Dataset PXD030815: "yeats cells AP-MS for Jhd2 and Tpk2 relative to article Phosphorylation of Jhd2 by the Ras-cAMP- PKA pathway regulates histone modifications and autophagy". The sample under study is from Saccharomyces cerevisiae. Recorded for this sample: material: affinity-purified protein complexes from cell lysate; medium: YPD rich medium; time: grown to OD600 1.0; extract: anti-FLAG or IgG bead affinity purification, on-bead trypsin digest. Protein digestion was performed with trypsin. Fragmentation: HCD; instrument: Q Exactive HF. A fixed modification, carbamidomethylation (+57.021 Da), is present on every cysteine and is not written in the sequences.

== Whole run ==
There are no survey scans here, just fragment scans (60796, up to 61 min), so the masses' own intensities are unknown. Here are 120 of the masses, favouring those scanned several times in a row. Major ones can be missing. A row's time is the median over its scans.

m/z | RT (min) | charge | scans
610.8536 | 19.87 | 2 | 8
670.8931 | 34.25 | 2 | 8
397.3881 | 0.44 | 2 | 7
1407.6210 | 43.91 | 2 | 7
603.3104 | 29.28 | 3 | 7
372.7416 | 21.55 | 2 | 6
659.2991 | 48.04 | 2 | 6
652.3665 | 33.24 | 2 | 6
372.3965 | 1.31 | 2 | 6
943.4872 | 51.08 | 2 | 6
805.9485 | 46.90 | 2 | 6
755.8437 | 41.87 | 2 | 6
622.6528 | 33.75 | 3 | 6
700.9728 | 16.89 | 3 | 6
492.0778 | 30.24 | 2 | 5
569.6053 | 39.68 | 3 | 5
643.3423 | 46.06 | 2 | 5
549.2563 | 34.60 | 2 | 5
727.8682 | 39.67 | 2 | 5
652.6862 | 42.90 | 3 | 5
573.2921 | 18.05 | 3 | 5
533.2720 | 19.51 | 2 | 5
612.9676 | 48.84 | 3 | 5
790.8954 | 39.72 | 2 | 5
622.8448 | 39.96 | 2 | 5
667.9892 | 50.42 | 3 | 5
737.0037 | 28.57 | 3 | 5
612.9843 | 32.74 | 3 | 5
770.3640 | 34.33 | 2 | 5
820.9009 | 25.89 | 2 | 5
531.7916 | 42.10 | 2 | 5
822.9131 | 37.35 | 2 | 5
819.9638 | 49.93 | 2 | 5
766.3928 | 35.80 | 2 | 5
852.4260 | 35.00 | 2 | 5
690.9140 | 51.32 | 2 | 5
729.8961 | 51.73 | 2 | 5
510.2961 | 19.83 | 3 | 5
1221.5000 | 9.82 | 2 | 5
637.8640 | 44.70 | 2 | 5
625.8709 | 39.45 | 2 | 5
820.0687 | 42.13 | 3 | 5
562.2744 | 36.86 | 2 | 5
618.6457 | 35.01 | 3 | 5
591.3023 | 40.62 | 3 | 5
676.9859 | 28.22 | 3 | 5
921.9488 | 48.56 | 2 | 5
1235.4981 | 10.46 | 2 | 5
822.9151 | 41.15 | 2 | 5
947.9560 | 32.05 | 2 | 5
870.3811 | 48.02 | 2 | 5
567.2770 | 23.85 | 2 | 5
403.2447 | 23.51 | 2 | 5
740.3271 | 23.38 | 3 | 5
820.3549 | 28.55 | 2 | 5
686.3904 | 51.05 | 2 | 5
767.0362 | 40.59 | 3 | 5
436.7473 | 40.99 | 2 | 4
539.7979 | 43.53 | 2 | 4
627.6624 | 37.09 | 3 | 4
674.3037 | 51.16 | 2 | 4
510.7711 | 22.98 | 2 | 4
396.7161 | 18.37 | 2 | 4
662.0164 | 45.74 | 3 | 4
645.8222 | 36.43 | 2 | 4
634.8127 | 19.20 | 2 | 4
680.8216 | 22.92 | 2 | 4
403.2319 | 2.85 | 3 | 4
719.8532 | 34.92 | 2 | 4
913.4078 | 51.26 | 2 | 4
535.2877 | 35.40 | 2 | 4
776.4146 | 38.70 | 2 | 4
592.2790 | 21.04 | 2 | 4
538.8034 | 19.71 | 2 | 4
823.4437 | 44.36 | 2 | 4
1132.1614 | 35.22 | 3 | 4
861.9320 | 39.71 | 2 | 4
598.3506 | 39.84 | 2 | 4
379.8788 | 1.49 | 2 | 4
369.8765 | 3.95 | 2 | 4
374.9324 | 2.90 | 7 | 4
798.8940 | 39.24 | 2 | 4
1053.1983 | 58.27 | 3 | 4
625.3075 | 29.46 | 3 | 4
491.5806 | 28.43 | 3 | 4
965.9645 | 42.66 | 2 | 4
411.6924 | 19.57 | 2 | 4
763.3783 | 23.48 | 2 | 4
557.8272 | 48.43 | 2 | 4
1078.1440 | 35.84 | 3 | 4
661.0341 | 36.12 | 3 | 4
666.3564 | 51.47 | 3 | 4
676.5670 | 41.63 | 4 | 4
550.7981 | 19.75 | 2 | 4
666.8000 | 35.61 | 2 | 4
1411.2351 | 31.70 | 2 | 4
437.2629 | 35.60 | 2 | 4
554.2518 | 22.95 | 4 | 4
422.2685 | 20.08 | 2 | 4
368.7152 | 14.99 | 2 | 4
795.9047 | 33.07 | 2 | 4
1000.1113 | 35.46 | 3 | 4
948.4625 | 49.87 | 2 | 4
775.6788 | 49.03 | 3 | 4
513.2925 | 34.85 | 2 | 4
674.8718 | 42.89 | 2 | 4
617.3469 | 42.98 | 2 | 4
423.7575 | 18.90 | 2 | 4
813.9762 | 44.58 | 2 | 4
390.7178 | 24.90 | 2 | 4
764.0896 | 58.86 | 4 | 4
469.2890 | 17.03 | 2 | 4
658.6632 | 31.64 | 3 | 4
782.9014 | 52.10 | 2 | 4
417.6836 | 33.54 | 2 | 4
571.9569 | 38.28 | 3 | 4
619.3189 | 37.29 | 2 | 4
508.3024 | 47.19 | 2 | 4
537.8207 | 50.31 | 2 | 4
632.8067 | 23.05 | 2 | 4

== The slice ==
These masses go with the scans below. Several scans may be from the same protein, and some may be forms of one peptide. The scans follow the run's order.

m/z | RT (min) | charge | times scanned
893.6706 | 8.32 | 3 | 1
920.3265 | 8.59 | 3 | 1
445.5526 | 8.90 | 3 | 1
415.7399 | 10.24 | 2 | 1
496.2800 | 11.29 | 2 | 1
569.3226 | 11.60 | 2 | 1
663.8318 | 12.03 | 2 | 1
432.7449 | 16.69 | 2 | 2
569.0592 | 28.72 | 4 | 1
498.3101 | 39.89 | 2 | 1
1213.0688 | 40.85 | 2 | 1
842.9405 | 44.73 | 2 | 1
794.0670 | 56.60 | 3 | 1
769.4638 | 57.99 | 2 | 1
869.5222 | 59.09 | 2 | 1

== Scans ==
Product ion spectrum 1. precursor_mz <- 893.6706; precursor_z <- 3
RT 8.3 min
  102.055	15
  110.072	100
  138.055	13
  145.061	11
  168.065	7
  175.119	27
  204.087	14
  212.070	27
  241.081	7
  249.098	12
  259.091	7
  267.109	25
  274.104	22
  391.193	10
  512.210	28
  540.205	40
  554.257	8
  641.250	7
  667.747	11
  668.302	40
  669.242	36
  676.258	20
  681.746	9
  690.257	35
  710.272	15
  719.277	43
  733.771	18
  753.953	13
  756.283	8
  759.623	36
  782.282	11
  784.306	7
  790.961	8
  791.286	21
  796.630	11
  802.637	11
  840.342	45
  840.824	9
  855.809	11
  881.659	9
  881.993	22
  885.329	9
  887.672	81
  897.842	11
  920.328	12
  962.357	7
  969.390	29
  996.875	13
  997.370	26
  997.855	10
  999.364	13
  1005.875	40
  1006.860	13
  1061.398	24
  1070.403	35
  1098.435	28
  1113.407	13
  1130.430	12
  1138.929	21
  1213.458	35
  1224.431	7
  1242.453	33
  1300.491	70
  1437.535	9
Proposed sequence: SGEEHESENNEHSDEEGDNYSER - high, 99%
From: Nucleoside transporter FUN26 (FUN26, P31381)
Fragment ions: 175.119 y1; 391.193 y3; 554.257 y4; 668.302 y5; 840.342 y7; 969.390 y8; 1098.435 y9; 1213.458 y10; 1300.491 y11; 1437.535 y12; 719.277 y12^2; 840.824 y14^2; 897.842 y15^2; 962.357 y16^2; 1005.875 y17^2; 1070.403 y18^2; 1138.929 y19^2; 802.637 y20^3; 145.061 b2; 274.104 b3; 540.205 b5; 669.242 b6; 756.283 b7; 885.329 b8; 999.364 b9; 1113.407 b10; 1242.453 b11; 690.257 b12^2; 733.771 b13^2; 791.286 b14^2; 855.809 b15^2; 920.328 b16^2; 710.272 y12-H2O^2; 996.875 y17-H2O^2; 997.370 y17-NH3^2; 1061.398 y18-H2O^2; 1130.430 y19-NH3^2; 1224.431 b11-H2O; 681.746 b12-NH3^2; 782.282 b14-H2O^2; 512.210 a5; 641.250 a6; 887.672 prec-H2O^3; 241.081 internal EE-H2O; 249.098 internal EH-H2O; 259.091 internal EE; 267.109 internal EH; 102.055 immonium E; 110.072 immonium H

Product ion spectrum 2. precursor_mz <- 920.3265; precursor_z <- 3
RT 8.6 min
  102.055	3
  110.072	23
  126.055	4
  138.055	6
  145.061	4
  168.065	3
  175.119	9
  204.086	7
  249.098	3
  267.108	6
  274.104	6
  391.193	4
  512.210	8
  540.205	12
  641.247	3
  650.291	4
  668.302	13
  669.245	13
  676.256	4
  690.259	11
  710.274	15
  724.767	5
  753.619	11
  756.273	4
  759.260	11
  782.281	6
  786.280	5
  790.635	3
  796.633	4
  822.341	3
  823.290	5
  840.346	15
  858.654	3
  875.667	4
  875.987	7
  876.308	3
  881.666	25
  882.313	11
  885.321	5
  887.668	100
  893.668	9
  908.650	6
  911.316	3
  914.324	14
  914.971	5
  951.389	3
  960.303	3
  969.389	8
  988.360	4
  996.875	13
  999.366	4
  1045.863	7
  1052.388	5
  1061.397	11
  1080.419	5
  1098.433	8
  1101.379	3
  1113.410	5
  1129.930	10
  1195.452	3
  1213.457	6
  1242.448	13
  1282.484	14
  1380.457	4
Relative to scan 1, this peptide measures about 79.97 Da heavier. Shared peaks include scan 1's b12^2, y1, y3, y5, y7, y8, y9 and y10. Shifted by that mass, divided by the ion's charge: scan 1's y11 to 1380.457, y12^2 to 759.260, y17^2 to 1045.863.
Proposed sequence: SGEEHESENNEHS(+79.97)DEEGDNYSER - high, 99%
From: Nucleoside transporter FUN26 (FUN26, P31381)
Fragment ions: 175.119 y1; 391.193 y3; 668.302 y5; 840.346 y7; 969.389 y8; 1098.433 y9; 1213.457 y10; 1380.457 y11; 759.260 y12^2; 1045.863 y17^2; 145.061 b2; 274.104 b3; 540.205 b5; 669.245 b6; 756.273 b7; 885.321 b8; 999.366 b9; 1113.410 b10; 1242.448 b11; 690.259 b12^2; 650.291 y5-H2O; 822.341 y7-H2O; 951.389 y8-H2O; 1080.419 y9-H2O; 1195.452 y10-H2O; 1282.484 y11-H3PO4; 710.274 y12-H3PO4^2; 996.875 y17-H3PO4^2; 1061.397 y18-H3PO4^2; 1101.379 y18-H2O^2; 1129.930 y19-H3PO4^2; 724.767 b13-H3PO4^2; 782.281 b14-H3PO4^2; 911.316 b16-H3PO4^2; 512.210 a5; 887.668 prec-H3PO4^3; 914.324 prec-H2O^3; 249.098 internal EH-H2O; 267.108 internal EH; 102.055 immonium E; 110.072 immonium H

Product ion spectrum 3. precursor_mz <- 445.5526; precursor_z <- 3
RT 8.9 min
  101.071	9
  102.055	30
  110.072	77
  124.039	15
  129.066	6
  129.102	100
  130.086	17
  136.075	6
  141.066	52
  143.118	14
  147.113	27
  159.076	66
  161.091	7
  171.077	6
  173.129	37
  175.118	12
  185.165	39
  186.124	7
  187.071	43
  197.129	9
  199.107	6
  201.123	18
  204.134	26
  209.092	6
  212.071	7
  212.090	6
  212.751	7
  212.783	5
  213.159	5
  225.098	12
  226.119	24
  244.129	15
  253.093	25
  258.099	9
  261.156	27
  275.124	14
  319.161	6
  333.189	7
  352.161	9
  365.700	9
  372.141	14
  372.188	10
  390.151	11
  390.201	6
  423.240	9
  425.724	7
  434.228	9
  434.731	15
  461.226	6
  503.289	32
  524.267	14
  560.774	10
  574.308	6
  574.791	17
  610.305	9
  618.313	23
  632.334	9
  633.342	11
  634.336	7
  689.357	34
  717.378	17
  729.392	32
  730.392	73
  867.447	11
Proposed sequence: GETSDKVDIENK - high, 99%
From: Cell division control protein 73 (CDC73, Q06697)
Fragment ions: 147.113 y1; 261.156 y2; 390.201 y3; 503.289 y4; 618.313 y5; 717.378 y6; 423.240 y7^2; 524.267 y9^2; 574.791 y10^2; 187.071 b2; 129.102 y1-H2O; 130.086 y1-NH3; 244.129 y2-NH3; 372.188 y3-H2O; 159.076 a2; 102.055 immonium E

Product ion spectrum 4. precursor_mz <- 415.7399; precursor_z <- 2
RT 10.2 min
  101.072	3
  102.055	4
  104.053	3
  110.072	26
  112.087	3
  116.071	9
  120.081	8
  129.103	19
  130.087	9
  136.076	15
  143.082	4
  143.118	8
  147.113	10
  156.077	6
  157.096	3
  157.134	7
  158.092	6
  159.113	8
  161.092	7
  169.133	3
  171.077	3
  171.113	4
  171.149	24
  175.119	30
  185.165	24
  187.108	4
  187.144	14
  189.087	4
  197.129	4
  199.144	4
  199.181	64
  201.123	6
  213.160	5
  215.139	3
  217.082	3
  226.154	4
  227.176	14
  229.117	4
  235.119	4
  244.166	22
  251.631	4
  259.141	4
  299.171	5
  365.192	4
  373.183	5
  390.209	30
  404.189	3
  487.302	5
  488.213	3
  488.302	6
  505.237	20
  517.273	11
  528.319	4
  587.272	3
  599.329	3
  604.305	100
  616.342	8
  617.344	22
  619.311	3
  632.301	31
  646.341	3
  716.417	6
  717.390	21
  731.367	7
Proposed sequence: IIVDNTR - high, 99%
From: Cell division control protein 73 (CDC73, Q06697)
Fragment ions: 175.119 y1; 390.209 y3; 505.237 y4; 604.305 y5; 717.390 y6; 227.176 b2; 158.092 y1-NH3; 259.141 y2-NH3; 373.183 y3-NH3; 488.213 y4-NH3; 199.181 a2; 185.165 internal IV-CO; 213.160 internal IV; 112.087 immonium R-NH3

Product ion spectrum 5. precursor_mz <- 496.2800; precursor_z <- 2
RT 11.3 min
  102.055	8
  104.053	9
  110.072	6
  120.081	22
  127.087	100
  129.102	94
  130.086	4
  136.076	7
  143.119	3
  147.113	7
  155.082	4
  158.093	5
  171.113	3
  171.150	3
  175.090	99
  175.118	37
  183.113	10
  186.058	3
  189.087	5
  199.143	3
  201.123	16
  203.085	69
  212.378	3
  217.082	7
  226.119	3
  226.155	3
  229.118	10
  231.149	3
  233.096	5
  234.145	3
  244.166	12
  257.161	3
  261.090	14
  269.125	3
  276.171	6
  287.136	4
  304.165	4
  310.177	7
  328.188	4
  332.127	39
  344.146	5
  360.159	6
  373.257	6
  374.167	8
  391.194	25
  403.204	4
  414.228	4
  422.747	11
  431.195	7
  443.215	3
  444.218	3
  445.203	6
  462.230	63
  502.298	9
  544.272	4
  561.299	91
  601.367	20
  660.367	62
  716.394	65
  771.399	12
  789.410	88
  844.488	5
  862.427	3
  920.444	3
Proposed sequence: FKDVEVVR - high, 99%
From: Cell division control protein 73 (CDC73, Q06697)
Fragment ions: 175.118 y1; 373.257 y3; 502.298 y4; 601.367 y5; 716.394 y6; 844.488 y7; 422.747 y7^2; 276.171 b2; 391.194 b3; 158.093 y1-NH3; 257.161 y2-NH3; 374.167 b3-NH3; 102.055 immonium E; 120.081 immonium F
Another precursor seems to contribute: AMEVVASER (2+, m/z 496.25): 203.085 b2; 332.127 b3; 431.195 b4; 462.230 y4; 561.299 y5; 660.367 y6; 789.410 y7; 920.444 y8

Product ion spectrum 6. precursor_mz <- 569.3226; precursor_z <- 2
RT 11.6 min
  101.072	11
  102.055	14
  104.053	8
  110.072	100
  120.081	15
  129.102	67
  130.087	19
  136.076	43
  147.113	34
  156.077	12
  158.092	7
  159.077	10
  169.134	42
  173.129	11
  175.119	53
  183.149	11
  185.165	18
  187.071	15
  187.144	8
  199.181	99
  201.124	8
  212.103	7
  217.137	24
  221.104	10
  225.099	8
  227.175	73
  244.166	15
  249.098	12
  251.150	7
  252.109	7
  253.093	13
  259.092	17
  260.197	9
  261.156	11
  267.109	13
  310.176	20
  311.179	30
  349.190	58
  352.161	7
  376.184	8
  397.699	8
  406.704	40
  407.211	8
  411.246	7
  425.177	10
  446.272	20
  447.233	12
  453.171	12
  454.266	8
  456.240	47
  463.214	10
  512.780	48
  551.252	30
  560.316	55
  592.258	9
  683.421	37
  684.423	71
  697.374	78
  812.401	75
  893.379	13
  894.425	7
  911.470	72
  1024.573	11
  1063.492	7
Proposed sequence: ILVDHNSALR - high, 99%
From: Cell division control protein 73 (CDC73, Q06697)
Fragment ions: 175.119 y1; 446.272 y4; 560.316 y5; 697.374 y6; 349.190 y6^2; 812.401 y7; 406.704 y7^2; 911.470 y8; 456.240 y8^2; 512.780 y9^2; 227.175 b2; 158.092 y1-NH3; 397.699 y7-H2O^2; 447.233 y8-H2O^2; 199.181 a2; 159.077 internal SA; 225.099 internal DH-CO; 252.109 internal HN; 253.093 internal DH; 352.161 internal VDH; 110.072 immonium H

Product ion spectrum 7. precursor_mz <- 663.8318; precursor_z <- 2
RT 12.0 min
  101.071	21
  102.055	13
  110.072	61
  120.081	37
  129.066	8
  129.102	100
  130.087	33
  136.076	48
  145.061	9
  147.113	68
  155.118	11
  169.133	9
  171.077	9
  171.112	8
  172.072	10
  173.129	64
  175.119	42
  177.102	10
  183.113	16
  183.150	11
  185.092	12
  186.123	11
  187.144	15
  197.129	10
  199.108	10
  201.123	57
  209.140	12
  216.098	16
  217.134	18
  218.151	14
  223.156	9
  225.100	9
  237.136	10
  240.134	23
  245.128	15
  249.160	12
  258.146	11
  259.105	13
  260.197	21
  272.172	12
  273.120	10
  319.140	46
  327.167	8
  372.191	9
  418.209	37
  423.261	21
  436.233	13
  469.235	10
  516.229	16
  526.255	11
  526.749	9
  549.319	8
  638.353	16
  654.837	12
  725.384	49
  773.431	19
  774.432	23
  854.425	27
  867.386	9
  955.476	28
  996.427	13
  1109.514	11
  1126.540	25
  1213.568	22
Proposed sequence: LSGNTESSQYLK - high, 99%
From: Cell division control protein 73 (CDC73, Q06697)
Fragment ions: 147.113 y1; 260.197 y2; 423.261 y3; 638.353 y5; 725.384 y6; 854.425 y7; 955.476 y8; 1126.540 y10; 1213.568 y11; 201.123 b2; 258.146 b3; 372.191 b4; 129.102 y1-H2O; 130.087 y1-NH3; 469.235 y8-H2O^2; 526.255 y9-H2O^2; 526.749 y9-NH3^2; 1109.514 y10-NH3; 183.113 b2-H2O; 240.134 b3-H2O; 173.129 a2; 145.061 internal SG; 172.072 internal GN; 216.098 internal NT; 259.105 internal SGN; 273.120 internal GNT; 101.071 immonium Q; 102.055 immonium E; 136.076 immonium Y

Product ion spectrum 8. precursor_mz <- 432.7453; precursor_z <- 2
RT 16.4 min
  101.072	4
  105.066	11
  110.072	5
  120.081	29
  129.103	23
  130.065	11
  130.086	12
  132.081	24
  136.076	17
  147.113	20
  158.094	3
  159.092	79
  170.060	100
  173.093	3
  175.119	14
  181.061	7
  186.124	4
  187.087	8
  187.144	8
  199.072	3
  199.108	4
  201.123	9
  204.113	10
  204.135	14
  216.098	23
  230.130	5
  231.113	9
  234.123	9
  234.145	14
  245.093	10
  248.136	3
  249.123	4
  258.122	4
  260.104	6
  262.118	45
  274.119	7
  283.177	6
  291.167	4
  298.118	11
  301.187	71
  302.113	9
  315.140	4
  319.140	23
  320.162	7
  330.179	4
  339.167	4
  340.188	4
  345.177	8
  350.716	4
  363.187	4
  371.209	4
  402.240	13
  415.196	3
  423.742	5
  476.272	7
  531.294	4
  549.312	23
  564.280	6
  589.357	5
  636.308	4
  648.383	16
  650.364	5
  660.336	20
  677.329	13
Proposed sequence: QFLLESK - fairly high, 90%
From: Cell division control protein 73 (CDC73, Q06697)
Fragment ions: 147.113 y1; 234.145 y2; 363.187 y3; 476.272 y4; 589.357 y5; 129.103 y1-H2O; 130.086 y1-NH3; 345.177 y3-H2O; 230.130 y4-NH3^2; 258.122 b2-H2O; 371.209 b3-H2O; 101.072 a1; 248.136 a2; 423.742 prec-H2O^2; 120.081 immonium F

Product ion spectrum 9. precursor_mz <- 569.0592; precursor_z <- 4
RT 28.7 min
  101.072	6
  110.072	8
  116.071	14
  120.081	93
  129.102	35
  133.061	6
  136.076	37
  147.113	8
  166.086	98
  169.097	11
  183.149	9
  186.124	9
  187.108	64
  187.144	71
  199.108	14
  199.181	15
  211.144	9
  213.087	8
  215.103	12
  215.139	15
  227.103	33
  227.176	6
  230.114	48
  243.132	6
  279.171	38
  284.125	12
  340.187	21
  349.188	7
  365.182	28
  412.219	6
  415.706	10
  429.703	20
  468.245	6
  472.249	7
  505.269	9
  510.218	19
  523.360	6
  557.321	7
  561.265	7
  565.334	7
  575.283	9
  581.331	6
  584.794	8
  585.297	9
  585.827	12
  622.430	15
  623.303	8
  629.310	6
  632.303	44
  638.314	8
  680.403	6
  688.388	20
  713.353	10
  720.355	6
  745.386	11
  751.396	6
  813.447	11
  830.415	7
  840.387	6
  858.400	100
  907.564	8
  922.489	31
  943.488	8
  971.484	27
Proposed sequence: KPILAVPEPALADTHSEEISR - fairly high, 90%
From: Nucleoside transporter FUN26 (FUN26, P31381)
Fragment ions: 720.355 y6; 629.310 y11^2; 713.353 y13^2; 523.360 b5; 622.430 b6; 840.387 y7-NH3; 110.072 immonium H

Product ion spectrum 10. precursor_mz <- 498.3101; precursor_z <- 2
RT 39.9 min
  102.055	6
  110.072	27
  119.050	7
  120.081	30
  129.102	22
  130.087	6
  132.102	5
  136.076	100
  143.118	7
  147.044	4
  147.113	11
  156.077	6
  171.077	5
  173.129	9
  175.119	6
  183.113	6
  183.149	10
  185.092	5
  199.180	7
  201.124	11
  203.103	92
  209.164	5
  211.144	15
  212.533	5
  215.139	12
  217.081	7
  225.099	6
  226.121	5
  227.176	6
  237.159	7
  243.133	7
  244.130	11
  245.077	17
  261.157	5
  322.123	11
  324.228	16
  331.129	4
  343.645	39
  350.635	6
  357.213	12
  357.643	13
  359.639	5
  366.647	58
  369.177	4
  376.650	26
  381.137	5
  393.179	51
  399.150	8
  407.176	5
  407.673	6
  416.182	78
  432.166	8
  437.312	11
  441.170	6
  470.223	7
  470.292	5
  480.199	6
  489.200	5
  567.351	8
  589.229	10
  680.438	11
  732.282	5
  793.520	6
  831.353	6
Proposed sequence: KDPIILIPS - low, 55%; or anything else - low, 45%
From: Cell division control protein 73 (CDC73, Q06697), if the peptide is right
Fragment ions: 203.103 y2; 244.130 b2; 567.351 b5; 680.438 b6; 793.520 b7; 185.092 y2-H2O; 226.121 b2-H2O

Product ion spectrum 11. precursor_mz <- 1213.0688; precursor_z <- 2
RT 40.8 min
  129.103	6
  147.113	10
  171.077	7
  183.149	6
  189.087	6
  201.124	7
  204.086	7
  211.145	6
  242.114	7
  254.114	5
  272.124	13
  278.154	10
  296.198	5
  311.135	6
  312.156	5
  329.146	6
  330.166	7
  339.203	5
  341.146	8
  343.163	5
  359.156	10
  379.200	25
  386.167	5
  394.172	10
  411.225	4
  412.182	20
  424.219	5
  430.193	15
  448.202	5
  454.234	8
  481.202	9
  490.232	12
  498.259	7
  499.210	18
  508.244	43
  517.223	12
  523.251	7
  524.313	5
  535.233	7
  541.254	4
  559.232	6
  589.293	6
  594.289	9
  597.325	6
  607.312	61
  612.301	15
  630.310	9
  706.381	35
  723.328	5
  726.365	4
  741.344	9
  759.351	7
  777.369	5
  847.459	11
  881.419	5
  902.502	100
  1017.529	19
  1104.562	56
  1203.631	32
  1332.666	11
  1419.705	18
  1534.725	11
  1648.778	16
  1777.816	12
Proposed sequence: STTSASLENDSEVSDPVVVETMK - high, 99%
From: Cell division control protein 73 (CDC73, Q06697)
Fragment ions: 147.113 y1; 278.154 y2; 379.200 y3; 508.244 y4; 607.312 y5; 706.381 y6; 902.502 y8; 1017.529 y9; 1104.562 y10; 1203.631 y11; 1332.666 y12; 1419.705 y13; 1534.725 y14; 1648.778 y15; 1777.816 y16; 189.087 b2; 448.202 b5; 535.233 b6; 777.369 b8; 129.103 y1-H2O; 490.232 y4-H2O; 171.077 b2-H2O; 272.124 b3-H2O; 359.156 b4-H2O; 430.193 b5-H2O; 517.223 b6-H2O; 630.310 b7-H2O; 759.351 b8-H2O; 201.124 internal SL; 296.198 internal PVV; 312.156 internal DPV; 330.166 internal SLE; 411.225 internal DPVV

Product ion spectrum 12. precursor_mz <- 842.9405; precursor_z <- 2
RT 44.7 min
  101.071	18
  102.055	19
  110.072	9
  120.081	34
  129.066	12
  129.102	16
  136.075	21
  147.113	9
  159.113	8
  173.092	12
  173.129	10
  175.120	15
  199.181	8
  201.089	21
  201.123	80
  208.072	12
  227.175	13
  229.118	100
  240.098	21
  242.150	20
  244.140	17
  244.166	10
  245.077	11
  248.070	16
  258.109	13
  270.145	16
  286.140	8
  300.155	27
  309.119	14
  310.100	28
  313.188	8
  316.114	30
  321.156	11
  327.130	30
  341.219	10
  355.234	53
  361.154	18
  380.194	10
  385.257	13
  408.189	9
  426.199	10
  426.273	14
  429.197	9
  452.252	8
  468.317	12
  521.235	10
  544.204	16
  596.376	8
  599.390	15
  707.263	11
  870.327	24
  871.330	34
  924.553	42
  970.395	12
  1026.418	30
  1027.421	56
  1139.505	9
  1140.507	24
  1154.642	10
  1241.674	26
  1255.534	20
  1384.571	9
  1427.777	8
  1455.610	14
Proposed sequence: EQSVSTEPLDTLPLR - high, 99%
From: Nucleoside transporter FUN26 (FUN26, P31381)
Fragment ions: 175.120 y1; 385.257 y3; 599.390 y5; 924.553 y8; 1154.642 y10; 1241.674 y11; 1427.777 y13; 258.109 b2; 240.098 b2-H2O; 327.130 b3-H2O; 426.199 b4-H2O; 102.055 a1; 101.071 immonium Q

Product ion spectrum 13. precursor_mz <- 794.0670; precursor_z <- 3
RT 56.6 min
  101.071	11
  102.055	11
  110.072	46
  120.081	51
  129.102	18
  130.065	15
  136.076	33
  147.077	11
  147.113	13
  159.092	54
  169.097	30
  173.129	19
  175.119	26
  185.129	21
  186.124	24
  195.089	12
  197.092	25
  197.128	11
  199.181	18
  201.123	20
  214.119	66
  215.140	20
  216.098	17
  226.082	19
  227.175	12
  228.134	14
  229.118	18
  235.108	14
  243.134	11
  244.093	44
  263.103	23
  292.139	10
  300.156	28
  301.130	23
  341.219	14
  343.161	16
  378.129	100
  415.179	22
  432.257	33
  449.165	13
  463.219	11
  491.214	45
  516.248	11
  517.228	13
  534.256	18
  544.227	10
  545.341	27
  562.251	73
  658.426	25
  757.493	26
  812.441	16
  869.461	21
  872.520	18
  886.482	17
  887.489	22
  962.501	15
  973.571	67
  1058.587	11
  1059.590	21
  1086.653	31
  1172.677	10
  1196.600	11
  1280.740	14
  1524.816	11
Proposed sequence: VNENWNVEDGHITDVLLGSLR - high, 99%
From: Nucleoside transporter FUN26 (FUN26, P31381)
Fragment ions: 175.119 y1; 432.257 y4; 545.341 y5; 658.426 y6; 757.493 y7; 872.520 y8; 973.571 y9; 1086.653 y10; 1280.740 y12; 1524.816 y14; 812.441 y15^2; 869.461 y16^2; 962.501 y17^2; 214.119 b2; 343.161 b3; 197.092 b2-NH3; 186.124 a2; 102.055 immonium E; 110.072 immonium H; 159.092 immonium W

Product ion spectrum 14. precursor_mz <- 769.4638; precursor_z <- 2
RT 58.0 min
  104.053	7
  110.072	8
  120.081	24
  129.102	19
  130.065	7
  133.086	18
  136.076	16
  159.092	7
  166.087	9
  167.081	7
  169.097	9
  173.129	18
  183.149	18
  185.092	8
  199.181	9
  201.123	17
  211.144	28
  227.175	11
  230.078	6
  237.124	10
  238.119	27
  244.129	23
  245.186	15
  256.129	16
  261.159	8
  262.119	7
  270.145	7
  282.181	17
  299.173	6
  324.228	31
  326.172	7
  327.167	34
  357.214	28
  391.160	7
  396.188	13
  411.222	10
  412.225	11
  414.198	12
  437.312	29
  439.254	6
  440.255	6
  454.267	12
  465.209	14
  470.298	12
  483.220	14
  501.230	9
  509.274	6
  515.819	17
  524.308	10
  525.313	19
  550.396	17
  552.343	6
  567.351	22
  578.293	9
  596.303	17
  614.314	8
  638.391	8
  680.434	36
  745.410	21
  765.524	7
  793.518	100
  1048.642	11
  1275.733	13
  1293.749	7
Proposed sequence: KDPIILIPSAASSIL - high, 99%
From: Cell division control protein 73 (CDC73, Q06697)
Fragment ions: 245.186 y2; 745.410 y8; 244.129 b2; 454.267 b4; 567.351 b5; 680.434 b6; 793.518 b7; 1048.642 b10; 1293.749 b13; 227.175 y2-H2O; 515.819 b10-H2O^2; 1275.733 b13-H2O; 765.524 a7; 238.119 internal PSA-H2O; 256.129 internal PSA; 324.228 internal PII; 326.172 internal DPI; 327.167 internal PSAA; 414.198 internal PSAAS; 437.312 internal PIIL; 439.254 internal DPII; 501.230 internal PSAASS; 550.396 internal PIILI

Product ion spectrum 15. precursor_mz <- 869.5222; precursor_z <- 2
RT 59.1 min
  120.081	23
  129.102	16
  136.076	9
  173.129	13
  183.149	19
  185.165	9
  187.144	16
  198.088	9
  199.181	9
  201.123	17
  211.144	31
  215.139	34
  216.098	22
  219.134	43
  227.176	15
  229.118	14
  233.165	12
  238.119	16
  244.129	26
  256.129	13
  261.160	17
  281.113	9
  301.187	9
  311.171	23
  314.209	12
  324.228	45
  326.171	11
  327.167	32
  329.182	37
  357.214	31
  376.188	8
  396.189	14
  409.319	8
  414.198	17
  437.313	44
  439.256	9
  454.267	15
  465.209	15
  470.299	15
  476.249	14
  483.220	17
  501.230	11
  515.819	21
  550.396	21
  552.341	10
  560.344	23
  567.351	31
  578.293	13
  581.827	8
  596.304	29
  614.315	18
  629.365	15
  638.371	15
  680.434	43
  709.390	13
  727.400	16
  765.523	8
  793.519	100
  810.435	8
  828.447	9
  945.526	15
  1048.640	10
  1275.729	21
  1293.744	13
Against scan 14, this peptide measures about 200.12 Da heavier. Shared peaks include scan 14's b2, b4, b5, b6, b7, b10 and b13. Moved by the same mass: scan 14's y8 to 945.526 (y10 here).
Proposed sequence: KDPIILIPSAASSILTV - high, 99%
From: Cell division control protein 73 (CDC73, Q06697)
Fragment ions: 219.134 y2; 945.526 y10; 244.129 b2; 454.267 b4; 567.351 b5; 680.434 b6; 793.519 b7; 1048.640 b10; 560.344 b11^2; 1293.744 b13; 201.123 y2-H2O; 314.209 y3-H2O; 515.819 b10-H2O^2; 1275.729 b13-H2O; 638.371 b13-H2O^2; 765.523 a7; 238.119 internal PSA-H2O; 256.129 internal PSA; 324.228 internal PII; 326.171 internal DPI; 327.167 internal PSAA; 414.198 internal PSAAS; 437.313 internal PIIL; 439.256 internal DPII; 501.230 internal PSAASS; 550.396 internal PIILI

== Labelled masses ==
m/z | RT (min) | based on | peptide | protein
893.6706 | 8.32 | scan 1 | SGEEHESENNEHSDEEGDNYSER | FUN26
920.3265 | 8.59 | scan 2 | SGEEHESENNEHS(+79.97)DEEGDNYSER | FUN26
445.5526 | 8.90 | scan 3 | GETSDKVDIENK | CDC73
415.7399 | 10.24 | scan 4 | IIVDNTR | CDC73
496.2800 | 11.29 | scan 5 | FKDVEVVR | CDC73
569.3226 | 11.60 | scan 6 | ILVDHNSALR | CDC73
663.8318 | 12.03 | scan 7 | LSGNTESSQYLK | CDC73
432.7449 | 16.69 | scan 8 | QFLLESK | CDC73
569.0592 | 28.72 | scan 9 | KPILAVPEPALADTHSEEISR | FUN26
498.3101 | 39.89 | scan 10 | KDPIILIPS (uncertain) | CDC73, if the peptide is right
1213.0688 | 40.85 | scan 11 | STTSASLENDSEVSDPVVVETMK | CDC73
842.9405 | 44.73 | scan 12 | EQSVSTEPLDTLPLR | FUN26
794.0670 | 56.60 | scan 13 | VNENWNVEDGHITDVLLGSLR | FUN26
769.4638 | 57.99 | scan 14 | KDPIILIPSAASSIL | CDC73
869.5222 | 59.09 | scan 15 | KDPIILIPSAASSILTV | CDC73

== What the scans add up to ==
- Scans 1, 2, 9, 12 and 13: 4 peptides of Nucleoside transporter FUN26 (FUN26, P31381). These scans cover residues 12-70 and 272-292 of its 517 residues.
- Scans 3, 4, 5, 6, 7, 8, 11, 14 and 15: 9 peptides of Cell division control protein 73 (CDC73, Q06697). These scans cover residues 108-119, 125-136, 147-169, 173-182, 236-252, 257-263, 294-300 and 370-377 of its 393 residues. Scan 10 may belong here too.